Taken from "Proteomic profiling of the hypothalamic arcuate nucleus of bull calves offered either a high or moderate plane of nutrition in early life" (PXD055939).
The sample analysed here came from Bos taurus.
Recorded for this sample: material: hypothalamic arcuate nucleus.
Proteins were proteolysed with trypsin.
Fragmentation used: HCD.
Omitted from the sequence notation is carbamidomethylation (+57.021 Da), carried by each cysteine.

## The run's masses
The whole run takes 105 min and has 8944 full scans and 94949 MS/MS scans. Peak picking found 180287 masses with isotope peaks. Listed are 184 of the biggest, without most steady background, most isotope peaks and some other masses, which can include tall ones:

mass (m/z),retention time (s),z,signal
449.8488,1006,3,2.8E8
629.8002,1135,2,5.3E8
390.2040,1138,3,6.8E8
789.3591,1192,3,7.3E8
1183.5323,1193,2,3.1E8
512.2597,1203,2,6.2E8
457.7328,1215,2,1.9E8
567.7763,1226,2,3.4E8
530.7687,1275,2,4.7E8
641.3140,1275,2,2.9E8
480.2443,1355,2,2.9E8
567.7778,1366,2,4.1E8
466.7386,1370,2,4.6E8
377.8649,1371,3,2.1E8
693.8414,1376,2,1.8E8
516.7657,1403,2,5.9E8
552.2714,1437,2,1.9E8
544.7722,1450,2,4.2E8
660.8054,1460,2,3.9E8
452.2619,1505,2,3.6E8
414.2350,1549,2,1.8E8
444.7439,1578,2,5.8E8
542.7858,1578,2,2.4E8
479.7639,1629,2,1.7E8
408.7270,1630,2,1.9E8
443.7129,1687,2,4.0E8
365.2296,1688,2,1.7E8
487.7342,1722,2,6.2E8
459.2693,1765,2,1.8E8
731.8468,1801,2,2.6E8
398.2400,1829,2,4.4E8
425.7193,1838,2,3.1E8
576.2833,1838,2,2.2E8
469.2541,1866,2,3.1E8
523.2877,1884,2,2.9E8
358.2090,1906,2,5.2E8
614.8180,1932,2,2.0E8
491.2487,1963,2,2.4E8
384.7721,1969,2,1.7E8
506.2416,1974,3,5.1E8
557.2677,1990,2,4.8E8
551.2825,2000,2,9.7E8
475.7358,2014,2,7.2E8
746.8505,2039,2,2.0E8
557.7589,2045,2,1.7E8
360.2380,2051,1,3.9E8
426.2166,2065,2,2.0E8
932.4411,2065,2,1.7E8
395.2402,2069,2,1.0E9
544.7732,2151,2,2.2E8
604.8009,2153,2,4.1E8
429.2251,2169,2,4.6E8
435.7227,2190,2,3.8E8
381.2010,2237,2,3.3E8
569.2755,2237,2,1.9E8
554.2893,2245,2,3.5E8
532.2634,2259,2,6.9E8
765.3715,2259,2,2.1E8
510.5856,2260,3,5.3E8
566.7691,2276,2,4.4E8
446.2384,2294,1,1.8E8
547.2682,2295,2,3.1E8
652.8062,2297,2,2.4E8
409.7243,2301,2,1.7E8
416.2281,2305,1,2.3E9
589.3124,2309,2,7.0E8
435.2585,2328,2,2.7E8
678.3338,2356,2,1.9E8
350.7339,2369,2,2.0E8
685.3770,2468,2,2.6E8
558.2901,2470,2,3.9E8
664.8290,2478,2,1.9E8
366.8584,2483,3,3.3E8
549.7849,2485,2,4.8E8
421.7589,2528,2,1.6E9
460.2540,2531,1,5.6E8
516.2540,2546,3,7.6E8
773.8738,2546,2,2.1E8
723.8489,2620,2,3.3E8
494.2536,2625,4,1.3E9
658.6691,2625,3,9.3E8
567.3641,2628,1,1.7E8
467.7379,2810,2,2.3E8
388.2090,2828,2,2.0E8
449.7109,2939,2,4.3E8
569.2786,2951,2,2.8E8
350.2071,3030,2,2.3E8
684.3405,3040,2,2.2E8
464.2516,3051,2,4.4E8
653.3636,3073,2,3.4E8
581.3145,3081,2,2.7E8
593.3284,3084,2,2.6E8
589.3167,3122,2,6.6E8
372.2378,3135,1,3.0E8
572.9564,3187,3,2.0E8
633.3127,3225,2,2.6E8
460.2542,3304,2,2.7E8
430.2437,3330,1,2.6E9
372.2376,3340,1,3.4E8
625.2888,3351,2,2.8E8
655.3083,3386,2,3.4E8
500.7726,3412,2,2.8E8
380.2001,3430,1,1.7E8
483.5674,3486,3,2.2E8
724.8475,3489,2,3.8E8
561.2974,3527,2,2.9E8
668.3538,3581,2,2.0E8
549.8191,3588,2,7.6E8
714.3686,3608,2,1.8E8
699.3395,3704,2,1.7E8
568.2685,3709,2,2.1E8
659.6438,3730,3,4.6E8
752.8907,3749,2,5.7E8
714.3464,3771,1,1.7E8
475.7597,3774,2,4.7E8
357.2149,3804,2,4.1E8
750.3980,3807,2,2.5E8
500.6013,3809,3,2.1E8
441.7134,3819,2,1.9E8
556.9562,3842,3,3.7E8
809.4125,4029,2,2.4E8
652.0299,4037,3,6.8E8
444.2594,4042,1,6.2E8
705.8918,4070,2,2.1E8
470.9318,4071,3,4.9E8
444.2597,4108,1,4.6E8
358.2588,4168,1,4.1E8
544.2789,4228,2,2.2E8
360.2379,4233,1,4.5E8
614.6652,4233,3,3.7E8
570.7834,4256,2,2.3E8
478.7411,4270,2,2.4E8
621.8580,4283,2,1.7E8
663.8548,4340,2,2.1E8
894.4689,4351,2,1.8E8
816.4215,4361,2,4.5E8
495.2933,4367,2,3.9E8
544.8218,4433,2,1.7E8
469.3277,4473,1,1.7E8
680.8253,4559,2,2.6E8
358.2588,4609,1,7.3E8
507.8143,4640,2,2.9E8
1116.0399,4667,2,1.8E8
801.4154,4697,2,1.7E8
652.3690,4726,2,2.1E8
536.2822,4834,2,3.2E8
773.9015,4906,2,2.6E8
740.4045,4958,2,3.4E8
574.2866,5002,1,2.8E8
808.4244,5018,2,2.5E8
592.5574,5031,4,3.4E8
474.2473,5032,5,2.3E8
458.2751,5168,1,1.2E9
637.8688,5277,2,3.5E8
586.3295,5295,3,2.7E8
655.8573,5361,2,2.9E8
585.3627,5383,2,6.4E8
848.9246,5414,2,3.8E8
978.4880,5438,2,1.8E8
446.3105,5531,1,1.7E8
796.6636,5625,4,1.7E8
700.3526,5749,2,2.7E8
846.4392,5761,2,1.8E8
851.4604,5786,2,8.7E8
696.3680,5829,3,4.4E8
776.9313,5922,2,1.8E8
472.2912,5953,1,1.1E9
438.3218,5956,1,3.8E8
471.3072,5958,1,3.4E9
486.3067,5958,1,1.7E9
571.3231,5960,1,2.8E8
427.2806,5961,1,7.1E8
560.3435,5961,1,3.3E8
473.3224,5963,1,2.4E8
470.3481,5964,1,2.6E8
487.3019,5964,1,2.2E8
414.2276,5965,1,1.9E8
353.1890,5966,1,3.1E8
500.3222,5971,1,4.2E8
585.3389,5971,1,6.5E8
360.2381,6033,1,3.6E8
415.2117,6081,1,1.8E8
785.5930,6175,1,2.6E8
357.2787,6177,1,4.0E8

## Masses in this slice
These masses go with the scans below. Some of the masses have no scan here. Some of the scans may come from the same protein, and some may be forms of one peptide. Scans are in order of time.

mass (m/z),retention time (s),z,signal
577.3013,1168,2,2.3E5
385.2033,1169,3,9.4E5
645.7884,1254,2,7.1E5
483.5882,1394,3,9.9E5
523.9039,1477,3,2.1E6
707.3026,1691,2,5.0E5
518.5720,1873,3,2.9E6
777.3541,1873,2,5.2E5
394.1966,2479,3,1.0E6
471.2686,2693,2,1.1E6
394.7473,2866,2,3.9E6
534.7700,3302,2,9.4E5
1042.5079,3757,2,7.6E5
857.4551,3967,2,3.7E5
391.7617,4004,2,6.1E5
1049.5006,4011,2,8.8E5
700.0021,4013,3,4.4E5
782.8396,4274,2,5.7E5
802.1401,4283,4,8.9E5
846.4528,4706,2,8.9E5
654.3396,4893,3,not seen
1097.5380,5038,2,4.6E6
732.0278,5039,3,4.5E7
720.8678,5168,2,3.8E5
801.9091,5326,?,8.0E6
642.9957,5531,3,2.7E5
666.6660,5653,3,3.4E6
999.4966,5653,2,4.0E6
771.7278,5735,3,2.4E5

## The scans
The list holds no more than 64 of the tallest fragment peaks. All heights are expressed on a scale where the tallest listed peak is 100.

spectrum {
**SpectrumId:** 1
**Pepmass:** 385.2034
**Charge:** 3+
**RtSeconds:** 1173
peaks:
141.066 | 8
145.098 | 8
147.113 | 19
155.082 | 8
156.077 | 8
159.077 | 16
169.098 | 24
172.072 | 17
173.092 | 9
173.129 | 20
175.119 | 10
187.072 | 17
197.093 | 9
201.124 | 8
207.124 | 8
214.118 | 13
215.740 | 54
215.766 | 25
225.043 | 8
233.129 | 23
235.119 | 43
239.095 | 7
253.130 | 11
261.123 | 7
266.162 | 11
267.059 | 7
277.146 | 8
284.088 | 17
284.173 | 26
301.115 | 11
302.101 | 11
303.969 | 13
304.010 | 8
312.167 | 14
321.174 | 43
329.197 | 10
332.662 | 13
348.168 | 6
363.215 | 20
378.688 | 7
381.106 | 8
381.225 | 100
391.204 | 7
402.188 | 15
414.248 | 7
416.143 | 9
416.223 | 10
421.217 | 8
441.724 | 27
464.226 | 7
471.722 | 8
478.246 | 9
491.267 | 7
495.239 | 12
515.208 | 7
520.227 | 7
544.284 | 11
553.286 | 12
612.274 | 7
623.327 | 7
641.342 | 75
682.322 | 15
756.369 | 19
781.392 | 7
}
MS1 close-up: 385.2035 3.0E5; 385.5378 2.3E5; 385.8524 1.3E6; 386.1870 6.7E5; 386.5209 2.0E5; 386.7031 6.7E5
Top hit: ATVTVEHSPGR
Match confidence: 99%
Source protein: Protein FAM151A (FAM151A, F1N3E9)
What each peak is:
175.119,y1
329.197,y3
416.223,y4
553.286,y5
277.146,y5^2+
682.322,y6
781.392,y7
391.204,y7^2+
441.724,y8^2+
491.267,y9^2+
173.092,b2
312.167,y3-NH3
332.662,y6-H2O^2+
155.082,b2-H2O
145.098,a2

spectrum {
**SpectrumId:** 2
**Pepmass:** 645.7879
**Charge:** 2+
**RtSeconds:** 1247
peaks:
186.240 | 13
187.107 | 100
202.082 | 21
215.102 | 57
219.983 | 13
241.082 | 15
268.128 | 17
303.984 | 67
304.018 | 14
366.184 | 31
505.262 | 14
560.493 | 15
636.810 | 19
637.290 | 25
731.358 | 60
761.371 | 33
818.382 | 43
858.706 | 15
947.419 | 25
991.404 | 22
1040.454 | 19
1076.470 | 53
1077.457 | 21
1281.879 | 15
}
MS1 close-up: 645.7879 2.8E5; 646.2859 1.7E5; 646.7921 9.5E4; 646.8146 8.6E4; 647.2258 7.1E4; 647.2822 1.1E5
Top hit: DVEESPETAEGK
Match confidence: 90%
Source protein: Protein phosphatase 6 regulatory subunit 3 (PPP6R3, A0A3Q1MMR9)
What each peak is:
505.262,y5
731.358,y7
366.184,y7^2+
818.382,y8
947.419,y9
1076.470,y10
215.102,b2
187.107,a2

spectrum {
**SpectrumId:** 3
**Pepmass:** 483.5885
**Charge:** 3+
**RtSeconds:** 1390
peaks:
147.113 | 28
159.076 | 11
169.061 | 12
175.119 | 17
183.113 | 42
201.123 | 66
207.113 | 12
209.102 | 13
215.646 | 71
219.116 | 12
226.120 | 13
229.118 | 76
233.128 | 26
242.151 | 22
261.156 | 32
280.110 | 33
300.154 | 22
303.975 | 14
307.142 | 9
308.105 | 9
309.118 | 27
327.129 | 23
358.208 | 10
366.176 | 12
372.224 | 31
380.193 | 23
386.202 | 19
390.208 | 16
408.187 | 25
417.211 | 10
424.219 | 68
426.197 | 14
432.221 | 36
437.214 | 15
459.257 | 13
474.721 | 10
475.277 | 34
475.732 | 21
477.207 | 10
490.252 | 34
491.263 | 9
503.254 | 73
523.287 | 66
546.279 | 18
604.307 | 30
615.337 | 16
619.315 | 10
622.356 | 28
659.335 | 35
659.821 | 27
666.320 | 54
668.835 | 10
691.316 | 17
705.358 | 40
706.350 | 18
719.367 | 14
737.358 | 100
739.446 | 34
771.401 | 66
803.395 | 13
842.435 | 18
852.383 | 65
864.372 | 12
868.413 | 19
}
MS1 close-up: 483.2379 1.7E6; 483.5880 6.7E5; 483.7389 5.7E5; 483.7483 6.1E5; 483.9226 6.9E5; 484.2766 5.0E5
Top hit: LQVEHAPQSSPGAK
Match confidence: 99%
Source protein: Guanosine-3',5'-bis(diphosphate) 3'-pyrophosphohydrolase MESH1 (HDDC3, F1MR07)
What each peak is:
147.113,y1
372.224,y4
459.257,y5
771.401,y8
386.202,y8^2+
842.435,y9
490.252,y10^2+
604.307,y12^2+
242.151,b2
201.123,y2-NH3
659.335,y13-H2O^2+
659.821,y13-NH3^2+
226.120,int PGA
366.176,int VEH
437.214,int VEHA
Further peaks fit a co-eluting peptide: EGGTVVYGGK, charge 2, m/z 483.75; its peaks: y3 261.156, y4 424.219, y5 523.287, y6 622.356

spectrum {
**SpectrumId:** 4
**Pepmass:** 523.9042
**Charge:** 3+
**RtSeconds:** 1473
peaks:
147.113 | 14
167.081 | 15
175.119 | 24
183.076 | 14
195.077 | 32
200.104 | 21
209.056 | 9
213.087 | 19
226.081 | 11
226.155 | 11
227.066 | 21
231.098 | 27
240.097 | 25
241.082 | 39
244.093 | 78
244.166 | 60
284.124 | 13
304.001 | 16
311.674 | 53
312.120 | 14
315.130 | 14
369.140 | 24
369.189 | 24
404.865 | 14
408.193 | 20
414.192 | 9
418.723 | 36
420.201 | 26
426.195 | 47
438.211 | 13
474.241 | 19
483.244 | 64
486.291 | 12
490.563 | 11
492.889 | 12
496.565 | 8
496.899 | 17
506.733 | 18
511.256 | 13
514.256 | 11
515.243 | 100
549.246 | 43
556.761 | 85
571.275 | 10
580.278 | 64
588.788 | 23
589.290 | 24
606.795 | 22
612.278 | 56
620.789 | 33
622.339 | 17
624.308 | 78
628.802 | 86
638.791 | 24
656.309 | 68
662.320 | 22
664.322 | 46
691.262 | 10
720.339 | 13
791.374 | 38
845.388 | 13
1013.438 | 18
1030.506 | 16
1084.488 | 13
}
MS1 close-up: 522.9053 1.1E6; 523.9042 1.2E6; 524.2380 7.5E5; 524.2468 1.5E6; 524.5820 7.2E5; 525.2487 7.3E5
Top hit: EEAQM[+15.9949]EVDQYRR
Match confidence: 99%
Source protein: V-type proton ATPase subunit G 2 (ATP6V1G2, Q0VCV6)
What each peak is:
175.119,y1
622.339,y4
311.674,y4^2+
369.189,y5^2+
418.723,y6^2+
483.244,y7^2+
556.761,y8^2+
620.789,y9^2+
656.309,y10^2+
720.339,y5-NH3
474.241,y7-H2O^2+
588.788,y9-CH4SO^2+
612.278,y9-NH3^2+
624.308,y10-CH4SO^2+
241.082,b2-H2O
312.120,b3-H2O
231.098,a2
589.290,y9-CH4SO^2+ isotope

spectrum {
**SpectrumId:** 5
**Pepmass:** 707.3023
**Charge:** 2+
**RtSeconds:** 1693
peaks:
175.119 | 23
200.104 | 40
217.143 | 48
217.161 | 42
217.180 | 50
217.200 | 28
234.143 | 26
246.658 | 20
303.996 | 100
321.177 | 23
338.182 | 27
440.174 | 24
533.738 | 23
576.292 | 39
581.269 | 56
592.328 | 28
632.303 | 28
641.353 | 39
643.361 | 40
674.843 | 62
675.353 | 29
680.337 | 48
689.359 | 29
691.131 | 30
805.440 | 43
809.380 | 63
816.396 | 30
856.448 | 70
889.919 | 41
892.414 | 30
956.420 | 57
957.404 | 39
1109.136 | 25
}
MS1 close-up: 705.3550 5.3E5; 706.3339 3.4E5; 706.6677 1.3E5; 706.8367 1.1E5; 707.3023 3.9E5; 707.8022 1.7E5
Top hit: EEAQM[+15.9949]EVDQYR
Match confidence: 99%
Source protein: V-type proton ATPase subunit G 2 (ATP6V1G2, Q0VCV6)
What each peak is:
175.119,y1
338.182,y2
581.269,y4
680.337,y5
809.380,y6
956.420,y7
892.414,y7-CH4SO
533.738,y8-H2O^2+
440.174,b4-H2O

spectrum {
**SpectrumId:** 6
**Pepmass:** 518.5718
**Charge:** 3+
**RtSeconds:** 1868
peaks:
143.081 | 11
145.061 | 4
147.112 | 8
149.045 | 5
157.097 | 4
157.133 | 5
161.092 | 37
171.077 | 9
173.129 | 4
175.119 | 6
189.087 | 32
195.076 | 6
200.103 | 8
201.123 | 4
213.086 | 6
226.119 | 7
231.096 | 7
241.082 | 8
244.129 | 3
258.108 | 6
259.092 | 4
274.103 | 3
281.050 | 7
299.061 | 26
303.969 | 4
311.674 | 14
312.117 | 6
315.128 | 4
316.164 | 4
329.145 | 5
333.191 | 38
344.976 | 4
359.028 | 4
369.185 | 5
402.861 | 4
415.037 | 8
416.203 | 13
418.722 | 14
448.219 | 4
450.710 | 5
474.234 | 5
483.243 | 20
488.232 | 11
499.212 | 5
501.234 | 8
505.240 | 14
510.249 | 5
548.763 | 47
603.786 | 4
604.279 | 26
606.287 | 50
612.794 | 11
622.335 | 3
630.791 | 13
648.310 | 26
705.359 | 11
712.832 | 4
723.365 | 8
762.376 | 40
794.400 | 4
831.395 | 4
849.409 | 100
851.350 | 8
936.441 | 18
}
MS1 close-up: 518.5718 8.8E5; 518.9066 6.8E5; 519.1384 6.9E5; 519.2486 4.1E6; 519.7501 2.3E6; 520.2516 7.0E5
Relative to scan 4, the neutral mass is about 16.00 Da lighter. Recurring here: that scan's y1, y4, y4^2+, y5^2+, y6^2+ and y7^2+. Shifted by that mass, divided by the ion's charge: scan 4's y8^2+ to 548.763, y9^2+ to 612.794, y10^2+ to 648.310.
Top hit: EEAQMEVDQYRR
Match confidence: 99%
Source protein: V-type proton ATPase subunit G 2 (ATP6V1G2, Q0VCV6)
What each peak is:
175.119,y1
622.335,y4
311.674,y4^2+
369.185,y5^2+
418.722,y6^2+
483.243,y7^2+
548.763,y8^2+
612.794,y9^2+
648.310,y10^2+
712.832,y11^2+
259.092,b2
474.234,y7-H2O^2+
603.786,y9-H2O^2+
604.279,y9-NH3^2+
241.082,b2-H2O
312.117,b3-H2O
231.096,a2
329.145,int EAQ
Further peaks fit a co-eluting peptide: TSSGVTGDWK, charge 2, m/z 519.25; its peaks: y1 147.112, b2 189.087, y2 333.191, y3 448.219, y4 505.240, y5 606.287, y6 705.359, y7 762.376, y8 849.409, y9 936.441

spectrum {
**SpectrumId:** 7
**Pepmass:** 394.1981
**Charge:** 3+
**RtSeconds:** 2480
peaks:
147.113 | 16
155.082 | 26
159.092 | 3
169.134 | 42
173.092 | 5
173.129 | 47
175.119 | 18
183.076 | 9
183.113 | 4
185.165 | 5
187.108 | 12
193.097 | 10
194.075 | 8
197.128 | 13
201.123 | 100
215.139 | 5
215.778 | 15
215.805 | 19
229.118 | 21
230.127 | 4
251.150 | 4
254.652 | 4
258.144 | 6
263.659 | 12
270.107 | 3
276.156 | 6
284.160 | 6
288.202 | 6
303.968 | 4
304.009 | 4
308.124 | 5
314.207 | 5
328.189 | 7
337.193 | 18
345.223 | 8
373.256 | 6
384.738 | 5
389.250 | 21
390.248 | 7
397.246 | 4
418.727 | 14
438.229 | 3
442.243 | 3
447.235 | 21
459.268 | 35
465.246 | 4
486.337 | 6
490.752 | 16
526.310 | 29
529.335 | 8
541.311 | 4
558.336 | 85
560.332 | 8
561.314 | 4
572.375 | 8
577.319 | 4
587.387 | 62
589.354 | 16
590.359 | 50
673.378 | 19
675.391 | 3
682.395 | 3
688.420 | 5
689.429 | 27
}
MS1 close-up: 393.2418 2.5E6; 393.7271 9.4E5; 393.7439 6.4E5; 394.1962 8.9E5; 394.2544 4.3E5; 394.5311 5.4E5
Top hit: EASGYFHTLR
Match confidence: 99%
Source protein: Inositol polyphosphate-5-phosphatase F (INPP5F, F1MCQ6)
What each peak is:
175.119,y1
288.202,y2
389.250,y3
526.310,y4
263.659,y4^2+
673.378,y5
337.193,y5^2+
418.727,y6^2+
447.235,y7^2+
490.752,y8^2+
254.652,y4-H2O^2+
328.189,y5-H2O^2+
438.229,y7-H2O^2+
183.076,b2-H2O
270.107,b3-H2O
173.092,a2
308.124,int SGY

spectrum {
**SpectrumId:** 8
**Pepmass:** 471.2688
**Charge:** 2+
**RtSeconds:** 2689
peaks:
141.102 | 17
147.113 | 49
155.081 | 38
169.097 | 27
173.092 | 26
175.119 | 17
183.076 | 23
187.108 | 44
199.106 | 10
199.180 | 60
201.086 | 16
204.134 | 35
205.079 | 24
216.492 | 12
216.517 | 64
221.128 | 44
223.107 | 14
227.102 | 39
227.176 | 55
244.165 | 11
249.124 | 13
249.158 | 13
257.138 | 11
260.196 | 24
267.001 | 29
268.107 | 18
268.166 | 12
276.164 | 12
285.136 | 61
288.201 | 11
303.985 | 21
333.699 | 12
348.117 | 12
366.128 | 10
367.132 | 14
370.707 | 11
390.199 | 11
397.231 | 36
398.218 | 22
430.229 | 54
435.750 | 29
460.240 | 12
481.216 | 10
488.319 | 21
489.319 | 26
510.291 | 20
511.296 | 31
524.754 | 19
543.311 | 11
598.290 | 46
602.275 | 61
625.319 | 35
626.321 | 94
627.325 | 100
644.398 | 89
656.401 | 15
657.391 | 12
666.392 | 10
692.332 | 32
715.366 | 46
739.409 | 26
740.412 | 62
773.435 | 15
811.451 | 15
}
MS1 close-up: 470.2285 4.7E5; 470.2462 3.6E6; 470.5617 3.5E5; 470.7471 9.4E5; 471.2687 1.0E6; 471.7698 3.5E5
Top hit: FHIIPEGK via the M+1 peak
Match confidence: 85%
Competing matches: LLLPDNEK, probability 10%
More than one peptide fits the precursor and some of the fragments.
Source protein: Platelet endothelial cell adhesion molecule (PECAM1, P51866)
What each peak is for the leading candidate:
147.113,y1
204.134,y2
430.229,y4
543.311,y5
656.401,y6
397.231,y7^2+
285.136,b2
398.218,b3
511.296,b4
187.108,y2-NH3
257.138,a2

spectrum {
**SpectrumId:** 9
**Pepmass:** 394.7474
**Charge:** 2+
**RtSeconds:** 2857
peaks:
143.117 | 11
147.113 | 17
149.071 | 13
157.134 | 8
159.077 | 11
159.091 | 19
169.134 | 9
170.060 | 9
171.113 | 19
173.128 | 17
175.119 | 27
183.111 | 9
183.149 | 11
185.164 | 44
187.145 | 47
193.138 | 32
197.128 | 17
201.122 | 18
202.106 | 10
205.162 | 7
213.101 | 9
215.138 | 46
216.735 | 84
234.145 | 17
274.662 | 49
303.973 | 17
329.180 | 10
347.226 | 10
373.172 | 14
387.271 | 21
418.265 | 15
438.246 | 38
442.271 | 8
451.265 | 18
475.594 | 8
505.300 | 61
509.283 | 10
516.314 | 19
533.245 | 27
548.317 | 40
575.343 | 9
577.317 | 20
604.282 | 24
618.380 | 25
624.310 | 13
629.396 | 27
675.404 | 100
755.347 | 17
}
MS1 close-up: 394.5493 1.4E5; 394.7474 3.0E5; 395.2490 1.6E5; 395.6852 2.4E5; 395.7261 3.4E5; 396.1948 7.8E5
Top hit: LGISALSK
Match confidence: 90%
What each peak is:
147.113,y1
234.145,y2
347.226,y3
418.265,y4
505.300,y5
618.380,y6
675.404,y7
171.113,b2
442.271,b5
201.122,y4-NH3^2+
143.117,a2
329.180,int GISA

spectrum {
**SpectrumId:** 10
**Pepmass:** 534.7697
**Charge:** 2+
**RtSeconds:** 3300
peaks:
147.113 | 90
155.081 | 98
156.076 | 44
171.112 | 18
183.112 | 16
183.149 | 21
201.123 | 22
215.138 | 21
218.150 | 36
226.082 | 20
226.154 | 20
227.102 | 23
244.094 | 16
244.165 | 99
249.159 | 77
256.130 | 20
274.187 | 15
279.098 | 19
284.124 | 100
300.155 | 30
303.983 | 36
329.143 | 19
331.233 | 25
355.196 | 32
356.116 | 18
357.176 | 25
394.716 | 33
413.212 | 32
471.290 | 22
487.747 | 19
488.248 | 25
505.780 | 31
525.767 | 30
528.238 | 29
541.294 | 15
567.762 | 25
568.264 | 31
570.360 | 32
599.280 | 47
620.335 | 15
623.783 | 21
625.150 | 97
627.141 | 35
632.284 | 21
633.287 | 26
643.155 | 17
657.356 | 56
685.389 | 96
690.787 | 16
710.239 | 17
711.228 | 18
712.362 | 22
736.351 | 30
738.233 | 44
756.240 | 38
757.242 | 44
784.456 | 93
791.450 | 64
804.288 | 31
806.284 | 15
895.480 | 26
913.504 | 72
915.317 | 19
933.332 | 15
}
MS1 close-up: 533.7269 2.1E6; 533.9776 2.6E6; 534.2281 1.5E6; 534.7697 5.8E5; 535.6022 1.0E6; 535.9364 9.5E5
Top hit: QDLLADVGTH
Match confidence: 90%
Source protein: Protein FAM151A (FAM151A, F1N3E9)
What each peak is:
156.076,y1
413.212,y4
528.238,y5
599.280,y6
712.362,y7
244.094,b2
357.176,b3
541.294,b5
226.082,b2-H2O
525.767,precursor-H2O^2+

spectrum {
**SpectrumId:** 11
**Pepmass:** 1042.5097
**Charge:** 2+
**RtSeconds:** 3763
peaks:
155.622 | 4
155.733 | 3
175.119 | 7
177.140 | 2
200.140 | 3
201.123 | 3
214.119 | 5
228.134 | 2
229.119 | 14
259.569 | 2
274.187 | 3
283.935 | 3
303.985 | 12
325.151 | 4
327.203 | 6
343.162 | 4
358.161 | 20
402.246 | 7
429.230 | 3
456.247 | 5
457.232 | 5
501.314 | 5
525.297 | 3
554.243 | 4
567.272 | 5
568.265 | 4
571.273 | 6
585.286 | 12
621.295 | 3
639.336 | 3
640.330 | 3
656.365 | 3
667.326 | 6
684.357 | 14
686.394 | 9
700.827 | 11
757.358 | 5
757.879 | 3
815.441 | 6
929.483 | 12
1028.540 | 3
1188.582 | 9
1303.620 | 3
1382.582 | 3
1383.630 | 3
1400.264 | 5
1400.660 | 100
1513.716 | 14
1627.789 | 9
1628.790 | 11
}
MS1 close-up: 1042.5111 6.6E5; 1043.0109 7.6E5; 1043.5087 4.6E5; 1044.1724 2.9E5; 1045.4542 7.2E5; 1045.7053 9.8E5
Top hit: VEEVNLPDCVNEGQVQVR
Match confidence: 99%
Source protein: Prostaglandin reductase 2 (PTGR2, Q32L99)
What each peak is:
175.119,y1
274.187,y2
402.246,y3
501.314,y4
686.394,y6
815.441,y7
929.483,y8
1028.540,y9
1188.582,y10
1303.620,y11
1400.660,y12
700.827,y12^2+
1627.789,y14
229.119,b2
358.161,b3
457.232,b4
571.273,b5
684.357,b6
1383.630,y12-NH3
554.243,b5-NH3
667.326,b6-NH3
201.123,a2
656.365,a6
200.140,int NL-CO
214.119,int VN
228.134,int NL
325.151,int EVN-H2O
327.203,int VNL
343.162,int EVN
456.247,int EVNL
1628.790,y14 isotope

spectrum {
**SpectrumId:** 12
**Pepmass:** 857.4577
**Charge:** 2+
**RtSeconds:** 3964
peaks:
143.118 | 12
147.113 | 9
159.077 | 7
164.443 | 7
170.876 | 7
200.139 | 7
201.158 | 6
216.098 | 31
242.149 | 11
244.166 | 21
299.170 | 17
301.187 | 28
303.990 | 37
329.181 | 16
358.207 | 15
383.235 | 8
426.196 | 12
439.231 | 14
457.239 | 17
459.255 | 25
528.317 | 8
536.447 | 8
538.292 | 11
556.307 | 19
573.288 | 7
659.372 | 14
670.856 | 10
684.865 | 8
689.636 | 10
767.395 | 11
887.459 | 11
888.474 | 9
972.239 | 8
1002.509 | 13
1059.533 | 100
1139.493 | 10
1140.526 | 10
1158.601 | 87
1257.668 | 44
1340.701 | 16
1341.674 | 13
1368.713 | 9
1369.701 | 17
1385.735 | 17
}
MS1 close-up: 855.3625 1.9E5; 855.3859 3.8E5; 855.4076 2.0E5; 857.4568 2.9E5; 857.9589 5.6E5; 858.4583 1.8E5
Top hit: SAGIQVVGDDLTVTNPK
Match confidence: 99%
Source protein: Alpha-enolase (ENO1, Q9XSJ4)
What each peak is:
147.113,y1
244.166,y2
358.207,y3
459.255,y4
659.372,y6
1002.509,y9
1059.533,y10
1158.601,y11
1257.668,y12
1385.735,y13
159.077,b2
216.098,b3
329.181,b4
457.239,b5
556.307,b6
1368.713,y13-NH3
439.231,b5-H2O
538.292,b6-H2O
301.187,a4
528.317,a6
242.149,int IQ
299.170,int GIQ

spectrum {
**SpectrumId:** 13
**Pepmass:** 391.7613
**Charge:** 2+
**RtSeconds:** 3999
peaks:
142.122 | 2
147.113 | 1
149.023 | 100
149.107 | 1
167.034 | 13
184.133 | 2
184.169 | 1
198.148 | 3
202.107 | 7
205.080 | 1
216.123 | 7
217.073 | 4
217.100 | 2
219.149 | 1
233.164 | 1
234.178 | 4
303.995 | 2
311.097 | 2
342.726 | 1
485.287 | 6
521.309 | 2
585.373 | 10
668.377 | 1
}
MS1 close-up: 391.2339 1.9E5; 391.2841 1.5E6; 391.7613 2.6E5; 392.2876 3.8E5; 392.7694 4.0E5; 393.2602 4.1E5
Top hit: no reliable match

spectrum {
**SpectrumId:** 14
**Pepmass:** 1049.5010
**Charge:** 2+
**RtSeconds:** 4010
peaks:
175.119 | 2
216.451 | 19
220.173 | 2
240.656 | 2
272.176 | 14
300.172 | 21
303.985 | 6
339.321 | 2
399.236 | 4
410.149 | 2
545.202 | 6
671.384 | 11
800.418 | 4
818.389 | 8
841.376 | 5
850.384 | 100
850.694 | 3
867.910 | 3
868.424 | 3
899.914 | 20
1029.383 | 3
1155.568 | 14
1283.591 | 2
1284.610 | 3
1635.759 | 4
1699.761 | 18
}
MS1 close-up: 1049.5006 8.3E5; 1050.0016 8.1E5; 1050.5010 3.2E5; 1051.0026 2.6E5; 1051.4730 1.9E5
Top hit: WIVPGGGM[+15.9949]EPEEEPGTAAVR
Match confidence: 90%
Source protein: Diphosphoinositol polyphosphate phosphohydrolase 1 (NUDT3, A2VE79)
What each peak is:
175.119,y1
671.384,y7
800.418,y8
1155.568,y11
1284.610,y12
1699.761,y17
850.384,y17^2+
899.914,y18^2+
300.172,b2
399.236,b3
1635.759,y17-CH4SO
818.389,y17-CH4SO^2+
841.376,y17-H2O^2+
272.176,a2
545.202,int PGGGM[+15.9949]E

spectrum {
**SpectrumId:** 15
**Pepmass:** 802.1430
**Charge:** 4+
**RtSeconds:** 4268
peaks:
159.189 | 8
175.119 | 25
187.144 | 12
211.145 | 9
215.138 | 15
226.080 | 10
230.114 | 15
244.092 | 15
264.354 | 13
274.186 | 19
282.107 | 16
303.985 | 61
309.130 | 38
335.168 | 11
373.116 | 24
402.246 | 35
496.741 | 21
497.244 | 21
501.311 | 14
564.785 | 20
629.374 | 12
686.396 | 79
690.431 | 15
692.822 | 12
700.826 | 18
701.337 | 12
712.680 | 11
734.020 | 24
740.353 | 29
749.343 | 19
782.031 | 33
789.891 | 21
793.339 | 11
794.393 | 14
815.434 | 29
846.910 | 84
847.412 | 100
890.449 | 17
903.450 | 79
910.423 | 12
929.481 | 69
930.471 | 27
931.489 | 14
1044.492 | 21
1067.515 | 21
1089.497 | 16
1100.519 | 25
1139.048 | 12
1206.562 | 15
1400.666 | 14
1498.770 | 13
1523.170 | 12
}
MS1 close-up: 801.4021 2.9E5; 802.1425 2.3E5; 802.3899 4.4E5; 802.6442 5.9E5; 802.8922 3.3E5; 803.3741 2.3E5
Relative to scan 11, this peptide measures about 1121.54 Da heavier. Recurring here: scan 11's y2, y3, y4, y6, y7, y8, y12 and y12^2+.
Top hit: NGHPVAENFRVEEVNLPDCVNEGQVQVR
Match confidence: 99%
Source protein: Prostaglandin reductase 2 (PTGR2, Q32L99)
What each peak is:
175.119,y1
274.186,y2
402.246,y3
501.311,y4
629.374,y5
686.396,y6
815.434,y7
929.481,y8
1400.666,y12
700.826,y12^2+
309.130,b3
740.353,b13^2+
789.891,b14^2+
846.910,b15^2+
903.450,b16^2+
1089.497,b19^2+
1139.048,b20^2+
211.145,int LP
226.080,int EN-H2O
244.092,int EN
373.116,int PDC
847.412,b15^2+ isotope

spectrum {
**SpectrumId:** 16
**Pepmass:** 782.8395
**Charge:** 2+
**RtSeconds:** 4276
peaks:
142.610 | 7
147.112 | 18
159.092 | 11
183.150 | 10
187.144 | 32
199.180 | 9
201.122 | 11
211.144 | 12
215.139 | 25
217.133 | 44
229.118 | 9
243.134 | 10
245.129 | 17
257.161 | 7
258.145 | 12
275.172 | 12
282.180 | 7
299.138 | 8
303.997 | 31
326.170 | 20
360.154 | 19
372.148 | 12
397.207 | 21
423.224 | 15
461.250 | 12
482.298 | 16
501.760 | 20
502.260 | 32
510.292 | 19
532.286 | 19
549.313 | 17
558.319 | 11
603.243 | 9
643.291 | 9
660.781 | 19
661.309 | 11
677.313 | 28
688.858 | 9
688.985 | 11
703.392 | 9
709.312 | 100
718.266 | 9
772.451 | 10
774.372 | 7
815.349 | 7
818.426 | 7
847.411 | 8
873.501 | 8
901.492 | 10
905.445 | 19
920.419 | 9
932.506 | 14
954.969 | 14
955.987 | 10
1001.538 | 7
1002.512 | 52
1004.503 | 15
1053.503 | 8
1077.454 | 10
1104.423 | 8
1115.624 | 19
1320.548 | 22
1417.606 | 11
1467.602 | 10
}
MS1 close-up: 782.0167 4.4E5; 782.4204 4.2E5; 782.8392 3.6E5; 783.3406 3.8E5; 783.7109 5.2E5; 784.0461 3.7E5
Top hit: PFDQDDWEAWQK
Match confidence: 99%
Source protein: Alpha-enolase (ENO1, Q9XSJ4)
What each peak is:
147.112,y1
275.172,y2
461.250,y3
532.286,y4
847.411,y6
1077.454,y8
1320.548,y10
660.781,y10^2+
1467.602,y11
245.129,b2
360.154,b3
603.243,b5
718.266,b6
1104.423,b9
257.161,y2-H2O
258.145,y2-NH3
217.133,a2
159.092,imm. W

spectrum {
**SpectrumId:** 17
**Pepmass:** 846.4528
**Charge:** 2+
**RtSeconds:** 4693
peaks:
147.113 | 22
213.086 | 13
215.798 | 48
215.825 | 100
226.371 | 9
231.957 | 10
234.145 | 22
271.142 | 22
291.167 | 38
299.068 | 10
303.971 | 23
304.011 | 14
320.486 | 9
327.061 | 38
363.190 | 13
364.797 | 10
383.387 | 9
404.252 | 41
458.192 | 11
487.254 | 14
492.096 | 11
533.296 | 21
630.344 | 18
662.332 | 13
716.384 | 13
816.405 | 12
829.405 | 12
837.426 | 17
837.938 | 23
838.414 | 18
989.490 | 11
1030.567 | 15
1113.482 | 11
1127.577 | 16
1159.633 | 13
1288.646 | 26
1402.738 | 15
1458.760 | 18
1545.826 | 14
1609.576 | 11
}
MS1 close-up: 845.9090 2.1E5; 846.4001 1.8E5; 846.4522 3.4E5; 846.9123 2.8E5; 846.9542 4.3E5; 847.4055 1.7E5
Top hit: YNQILRIEEELGSK
Match confidence: 90%
Source protein: Alpha-enolase (ENO1, Q9XSJ4)
What each peak is:
147.113,y1
234.145,y2
291.167,y3
404.252,y4
533.296,y5
662.332,y6
1030.567,b8
1288.646,b10
1458.760,b12
837.938,precursor-NH3^2+

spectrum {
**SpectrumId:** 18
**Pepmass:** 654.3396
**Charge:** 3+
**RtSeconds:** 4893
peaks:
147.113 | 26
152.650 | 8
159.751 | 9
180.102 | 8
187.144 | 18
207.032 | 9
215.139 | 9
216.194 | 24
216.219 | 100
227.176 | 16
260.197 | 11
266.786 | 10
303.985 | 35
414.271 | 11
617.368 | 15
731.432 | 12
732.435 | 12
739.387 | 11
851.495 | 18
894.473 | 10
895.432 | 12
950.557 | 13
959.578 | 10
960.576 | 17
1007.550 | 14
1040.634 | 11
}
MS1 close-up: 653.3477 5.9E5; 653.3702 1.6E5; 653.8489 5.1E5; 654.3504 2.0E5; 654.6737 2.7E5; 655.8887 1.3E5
Top hit: unknown

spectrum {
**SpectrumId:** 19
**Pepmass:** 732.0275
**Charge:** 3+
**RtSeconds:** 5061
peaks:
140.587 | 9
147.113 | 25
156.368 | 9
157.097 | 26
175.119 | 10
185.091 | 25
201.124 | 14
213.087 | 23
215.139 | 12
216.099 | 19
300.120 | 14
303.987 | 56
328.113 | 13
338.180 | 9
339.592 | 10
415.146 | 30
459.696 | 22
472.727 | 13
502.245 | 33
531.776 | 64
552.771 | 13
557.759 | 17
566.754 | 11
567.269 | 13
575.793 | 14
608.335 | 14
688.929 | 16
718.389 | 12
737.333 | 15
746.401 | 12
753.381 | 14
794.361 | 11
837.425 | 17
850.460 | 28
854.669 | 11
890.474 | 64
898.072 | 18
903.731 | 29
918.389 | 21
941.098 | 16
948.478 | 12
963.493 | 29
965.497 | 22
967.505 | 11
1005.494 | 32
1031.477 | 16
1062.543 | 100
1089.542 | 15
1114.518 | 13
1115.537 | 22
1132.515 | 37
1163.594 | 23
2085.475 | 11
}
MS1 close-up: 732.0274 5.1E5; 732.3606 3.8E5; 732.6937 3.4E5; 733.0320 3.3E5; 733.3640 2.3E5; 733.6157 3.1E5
Top hit: SPDDPSRYITPDELANLYK
Match confidence: 99%
Source protein: Alpha-enolase (ENO1, Q9XSJ4)
What each peak is:
147.113,y1
608.335,y5
850.460,y7
965.497,y8
1062.543,y9
531.776,y9^2+
1163.594,y10
890.474,y15^2+
1005.494,y17^2+
185.091,b2
300.120,b3
415.146,b4
918.389,b8
459.696,b8^2+
1031.477,b9
1132.515,b10
737.333,b13^2+
948.478,y8-NH3
1114.518,b10-H2O
557.759,b10-H2O^2+
157.097,a2
213.087,int PD
215.139,int IT
328.113,int PDD
718.389,int PSRYIT

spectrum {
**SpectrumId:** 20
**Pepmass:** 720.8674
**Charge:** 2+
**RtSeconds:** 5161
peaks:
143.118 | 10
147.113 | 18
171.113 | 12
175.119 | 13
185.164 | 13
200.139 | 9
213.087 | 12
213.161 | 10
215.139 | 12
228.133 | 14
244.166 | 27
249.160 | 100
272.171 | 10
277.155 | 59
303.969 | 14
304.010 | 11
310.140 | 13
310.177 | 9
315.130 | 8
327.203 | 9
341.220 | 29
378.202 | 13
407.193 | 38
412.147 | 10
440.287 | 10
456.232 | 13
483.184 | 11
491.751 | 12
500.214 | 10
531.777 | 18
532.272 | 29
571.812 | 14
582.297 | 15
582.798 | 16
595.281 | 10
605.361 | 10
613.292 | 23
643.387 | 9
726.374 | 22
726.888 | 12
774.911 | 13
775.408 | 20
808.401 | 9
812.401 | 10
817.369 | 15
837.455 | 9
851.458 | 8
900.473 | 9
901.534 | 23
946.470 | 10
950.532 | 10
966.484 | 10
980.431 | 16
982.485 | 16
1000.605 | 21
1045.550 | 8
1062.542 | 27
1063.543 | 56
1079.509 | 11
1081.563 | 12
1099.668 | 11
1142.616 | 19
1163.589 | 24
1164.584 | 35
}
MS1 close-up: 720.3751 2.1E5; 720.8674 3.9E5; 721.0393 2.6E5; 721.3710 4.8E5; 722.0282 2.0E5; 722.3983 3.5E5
Top hit: YITPDELAN[+0.9840]LYK
Match confidence: 90%
Source protein: Alpha-enolase (ENO1, Q9XSJ4)
What each peak is:
147.113,y1
310.177,y2
851.458,y7
966.484,y8
1063.543,y9
532.272,y9^2+
1164.584,y10
582.798,y10^2+
277.155,b2
378.202,b3
249.160,a2

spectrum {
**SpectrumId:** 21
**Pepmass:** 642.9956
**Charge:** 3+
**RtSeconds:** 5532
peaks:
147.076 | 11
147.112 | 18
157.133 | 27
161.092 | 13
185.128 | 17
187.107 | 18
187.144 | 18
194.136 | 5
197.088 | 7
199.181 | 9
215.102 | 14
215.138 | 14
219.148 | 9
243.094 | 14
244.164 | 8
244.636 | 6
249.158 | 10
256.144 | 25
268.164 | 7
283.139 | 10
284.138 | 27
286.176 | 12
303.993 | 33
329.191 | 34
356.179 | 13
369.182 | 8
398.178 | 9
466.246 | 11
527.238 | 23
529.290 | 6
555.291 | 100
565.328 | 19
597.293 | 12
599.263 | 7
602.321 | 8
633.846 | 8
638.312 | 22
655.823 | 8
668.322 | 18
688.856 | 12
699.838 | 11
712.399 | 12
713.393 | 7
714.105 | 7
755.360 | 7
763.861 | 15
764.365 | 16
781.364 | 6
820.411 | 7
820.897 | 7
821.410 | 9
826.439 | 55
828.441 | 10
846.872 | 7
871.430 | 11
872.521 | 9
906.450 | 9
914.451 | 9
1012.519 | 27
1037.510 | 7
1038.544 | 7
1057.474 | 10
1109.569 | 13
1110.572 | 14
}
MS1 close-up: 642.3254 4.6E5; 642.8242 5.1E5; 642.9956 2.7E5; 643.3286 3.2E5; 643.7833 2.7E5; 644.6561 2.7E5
Top hit: ALTLESCLQQLAMHPGR via the M+2 peak
Match confidence: 95%
Source protein: Protein FAM151A (FAM151A, F1N3E9)
What each peak is:
329.191,y3
466.246,y4
597.293,y5
668.322,y6
655.823,y11^2+
763.861,y13^2+
820.411,y14^2+
185.128,b2
286.176,b3
755.360,y13-NH3^2+
268.164,b3-H2O
157.133,a2
764.365,y13^2+ isotope

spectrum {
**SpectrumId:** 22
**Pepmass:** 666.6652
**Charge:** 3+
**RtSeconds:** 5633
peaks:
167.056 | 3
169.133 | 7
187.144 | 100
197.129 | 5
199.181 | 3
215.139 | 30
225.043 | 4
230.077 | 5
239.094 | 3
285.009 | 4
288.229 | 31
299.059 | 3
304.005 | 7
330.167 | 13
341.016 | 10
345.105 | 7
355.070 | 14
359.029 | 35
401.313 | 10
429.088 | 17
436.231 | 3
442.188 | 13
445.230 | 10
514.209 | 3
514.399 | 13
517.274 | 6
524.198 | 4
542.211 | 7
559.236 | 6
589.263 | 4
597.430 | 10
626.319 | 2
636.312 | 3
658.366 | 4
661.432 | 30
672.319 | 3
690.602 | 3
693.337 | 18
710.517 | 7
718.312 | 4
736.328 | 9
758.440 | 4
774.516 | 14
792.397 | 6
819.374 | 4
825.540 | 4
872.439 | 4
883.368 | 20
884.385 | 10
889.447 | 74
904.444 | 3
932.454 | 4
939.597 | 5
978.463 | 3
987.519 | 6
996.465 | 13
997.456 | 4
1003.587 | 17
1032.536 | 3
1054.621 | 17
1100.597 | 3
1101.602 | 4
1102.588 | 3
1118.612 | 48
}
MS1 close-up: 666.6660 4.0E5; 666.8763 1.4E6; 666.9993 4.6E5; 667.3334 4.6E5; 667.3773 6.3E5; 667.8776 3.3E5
Top hit: LAM[+15.9949]QEFM[+15.9949]ILPVGAENFR
Match confidence: 99%
Source protein: Alpha-enolase (ENO1, Q9XSJ4)
What each peak is:
436.231,y3
636.312,y5
693.337,y6
792.397,y7
889.447,y8
445.230,y8^2+
589.263,b5
736.328,b6
883.368,b7
996.465,b8
872.439,y8-NH3
718.312,b6-H2O
819.374,b7-CH4SO
932.454,b8-CH4SO

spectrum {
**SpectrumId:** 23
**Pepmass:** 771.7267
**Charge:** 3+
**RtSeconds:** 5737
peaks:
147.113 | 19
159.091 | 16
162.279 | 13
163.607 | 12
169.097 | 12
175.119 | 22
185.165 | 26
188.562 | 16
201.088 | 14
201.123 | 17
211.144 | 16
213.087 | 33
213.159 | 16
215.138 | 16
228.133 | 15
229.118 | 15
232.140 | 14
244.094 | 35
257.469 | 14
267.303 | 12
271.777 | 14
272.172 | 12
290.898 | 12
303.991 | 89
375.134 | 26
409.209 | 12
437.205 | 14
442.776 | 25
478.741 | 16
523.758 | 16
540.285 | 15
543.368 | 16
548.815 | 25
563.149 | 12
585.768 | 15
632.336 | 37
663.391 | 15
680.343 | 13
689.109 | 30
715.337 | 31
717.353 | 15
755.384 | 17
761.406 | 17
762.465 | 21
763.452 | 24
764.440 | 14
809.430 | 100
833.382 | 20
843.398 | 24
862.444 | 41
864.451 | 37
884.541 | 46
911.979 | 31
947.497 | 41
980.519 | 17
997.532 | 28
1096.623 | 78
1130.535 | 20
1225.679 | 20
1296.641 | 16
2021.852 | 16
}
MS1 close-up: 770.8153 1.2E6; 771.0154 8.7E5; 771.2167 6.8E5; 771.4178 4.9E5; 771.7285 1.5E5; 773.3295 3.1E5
Top hit: DQMLQVQSSAEPDPLLATLEK
Match confidence: 90%
Source protein: Protein phosphatase 6 regulatory subunit 3 (PPP6R3, A0A3Q1MMR9)
What each peak is:
147.113,y1
884.541,y8
442.776,y8^2+
1096.623,y10
548.815,y10^2+
1225.679,y11
244.094,b2
375.134,b3
715.337,b6
843.398,b7

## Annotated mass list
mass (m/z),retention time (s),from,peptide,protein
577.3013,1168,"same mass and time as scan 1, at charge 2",ATVTVEHSPGR,FAM151A
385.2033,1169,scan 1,ATVTVEHSPGR,FAM151A
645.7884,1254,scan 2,DVEESPETAEGK,PPP6R3
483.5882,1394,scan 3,LQVEHAPQSSPGAK,HDDC3
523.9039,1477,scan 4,EEAQM[+15.9949]EVDQYRR,ATP6V1G2
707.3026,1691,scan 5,EEAQM[+15.9949]EVDQYR,ATP6V1G2
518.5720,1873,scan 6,EEAQMEVDQYRR,ATP6V1G2
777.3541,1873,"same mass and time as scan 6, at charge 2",EEAQMEVDQYRR,ATP6V1G2
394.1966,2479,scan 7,EASGYFHTLR,INPP5F
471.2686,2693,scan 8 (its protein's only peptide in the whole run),FHIIPEGK via the M+1 peak,PECAM1 (rests on one peptide)
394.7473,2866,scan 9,LGISALSK,-
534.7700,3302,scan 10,QDLLADVGTH,FAM151A
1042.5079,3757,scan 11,VEEVNLPDCVNEGQVQVR,PTGR2
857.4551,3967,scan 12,SAGIQVVGDDLTVTNPK,ENO1
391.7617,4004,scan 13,unknown,-
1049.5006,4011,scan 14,WIVPGGGM[+15.9949]EPEEEPGTAAVR,NUDT3
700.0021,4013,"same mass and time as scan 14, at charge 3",WIVPGGGM[+15.9949]EPEEEPGTAAVR,NUDT3
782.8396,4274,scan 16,PFDQDDWEAWQK,ENO1
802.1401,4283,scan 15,NGHPVAENFRVEEVNLPDCVNEGQVQVR,PTGR2
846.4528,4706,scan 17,YNQILRIEEELGSK,ENO1
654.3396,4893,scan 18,unknown,-
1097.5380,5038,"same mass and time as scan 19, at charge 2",SPDDPSRYITPDELANLYK,ENO1
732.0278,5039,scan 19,SPDDPSRYITPDELANLYK,ENO1
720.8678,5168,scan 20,YITPDELAN[+0.9840]LYK,ENO1
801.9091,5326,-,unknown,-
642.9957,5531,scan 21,ALTLESCLQQLAMHPGR via the M+2 peak,FAM151A
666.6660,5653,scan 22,LAM[+15.9949]QEFM[+15.9949]ILPVGAENFR,ENO1
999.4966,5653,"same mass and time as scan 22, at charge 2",LAM[+15.9949]QEFM[+15.9949]ILPVGAENFR,ENO1
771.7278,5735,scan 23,DQMLQVQSSAEPDPLLATLEK,PPP6R3

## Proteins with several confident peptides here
- Scans 1, 10 and 21: 3 peptides of Protein FAM151A (FAM151A, F1N3E9). These scans cover residues 393-409, 536-546 and 577-586 of its 586 residues.
- Scans 2 and 23: 2 peptides of Protein phosphatase 6 regulatory subunit 3 (PPP6R3, A0A3Q1MMR9). These scans cover residues 224-244 and 838-849 of its 879 residues.
- Scans 4, 5 and 6: 2 peptides of V-type proton ATPase subunit G 2 (ATP6V1G2, Q0VCV6). These scans cover residues 38-49 of its 118 residues.
- Scans 11 and 15: 2 peptides of Prostaglandin reductase 2 (PTGR2, Q32L99). These scans cover residues 15-42 of its 351 residues.
- Scans 12, 16, 17, 19, 20 and 22: 6 peptides of Alpha-enolase (ENO1, Q9XSJ4). These scans cover residues 163-179, 263-281, 295-306, 310-326 and 407-420 of its 434 residues.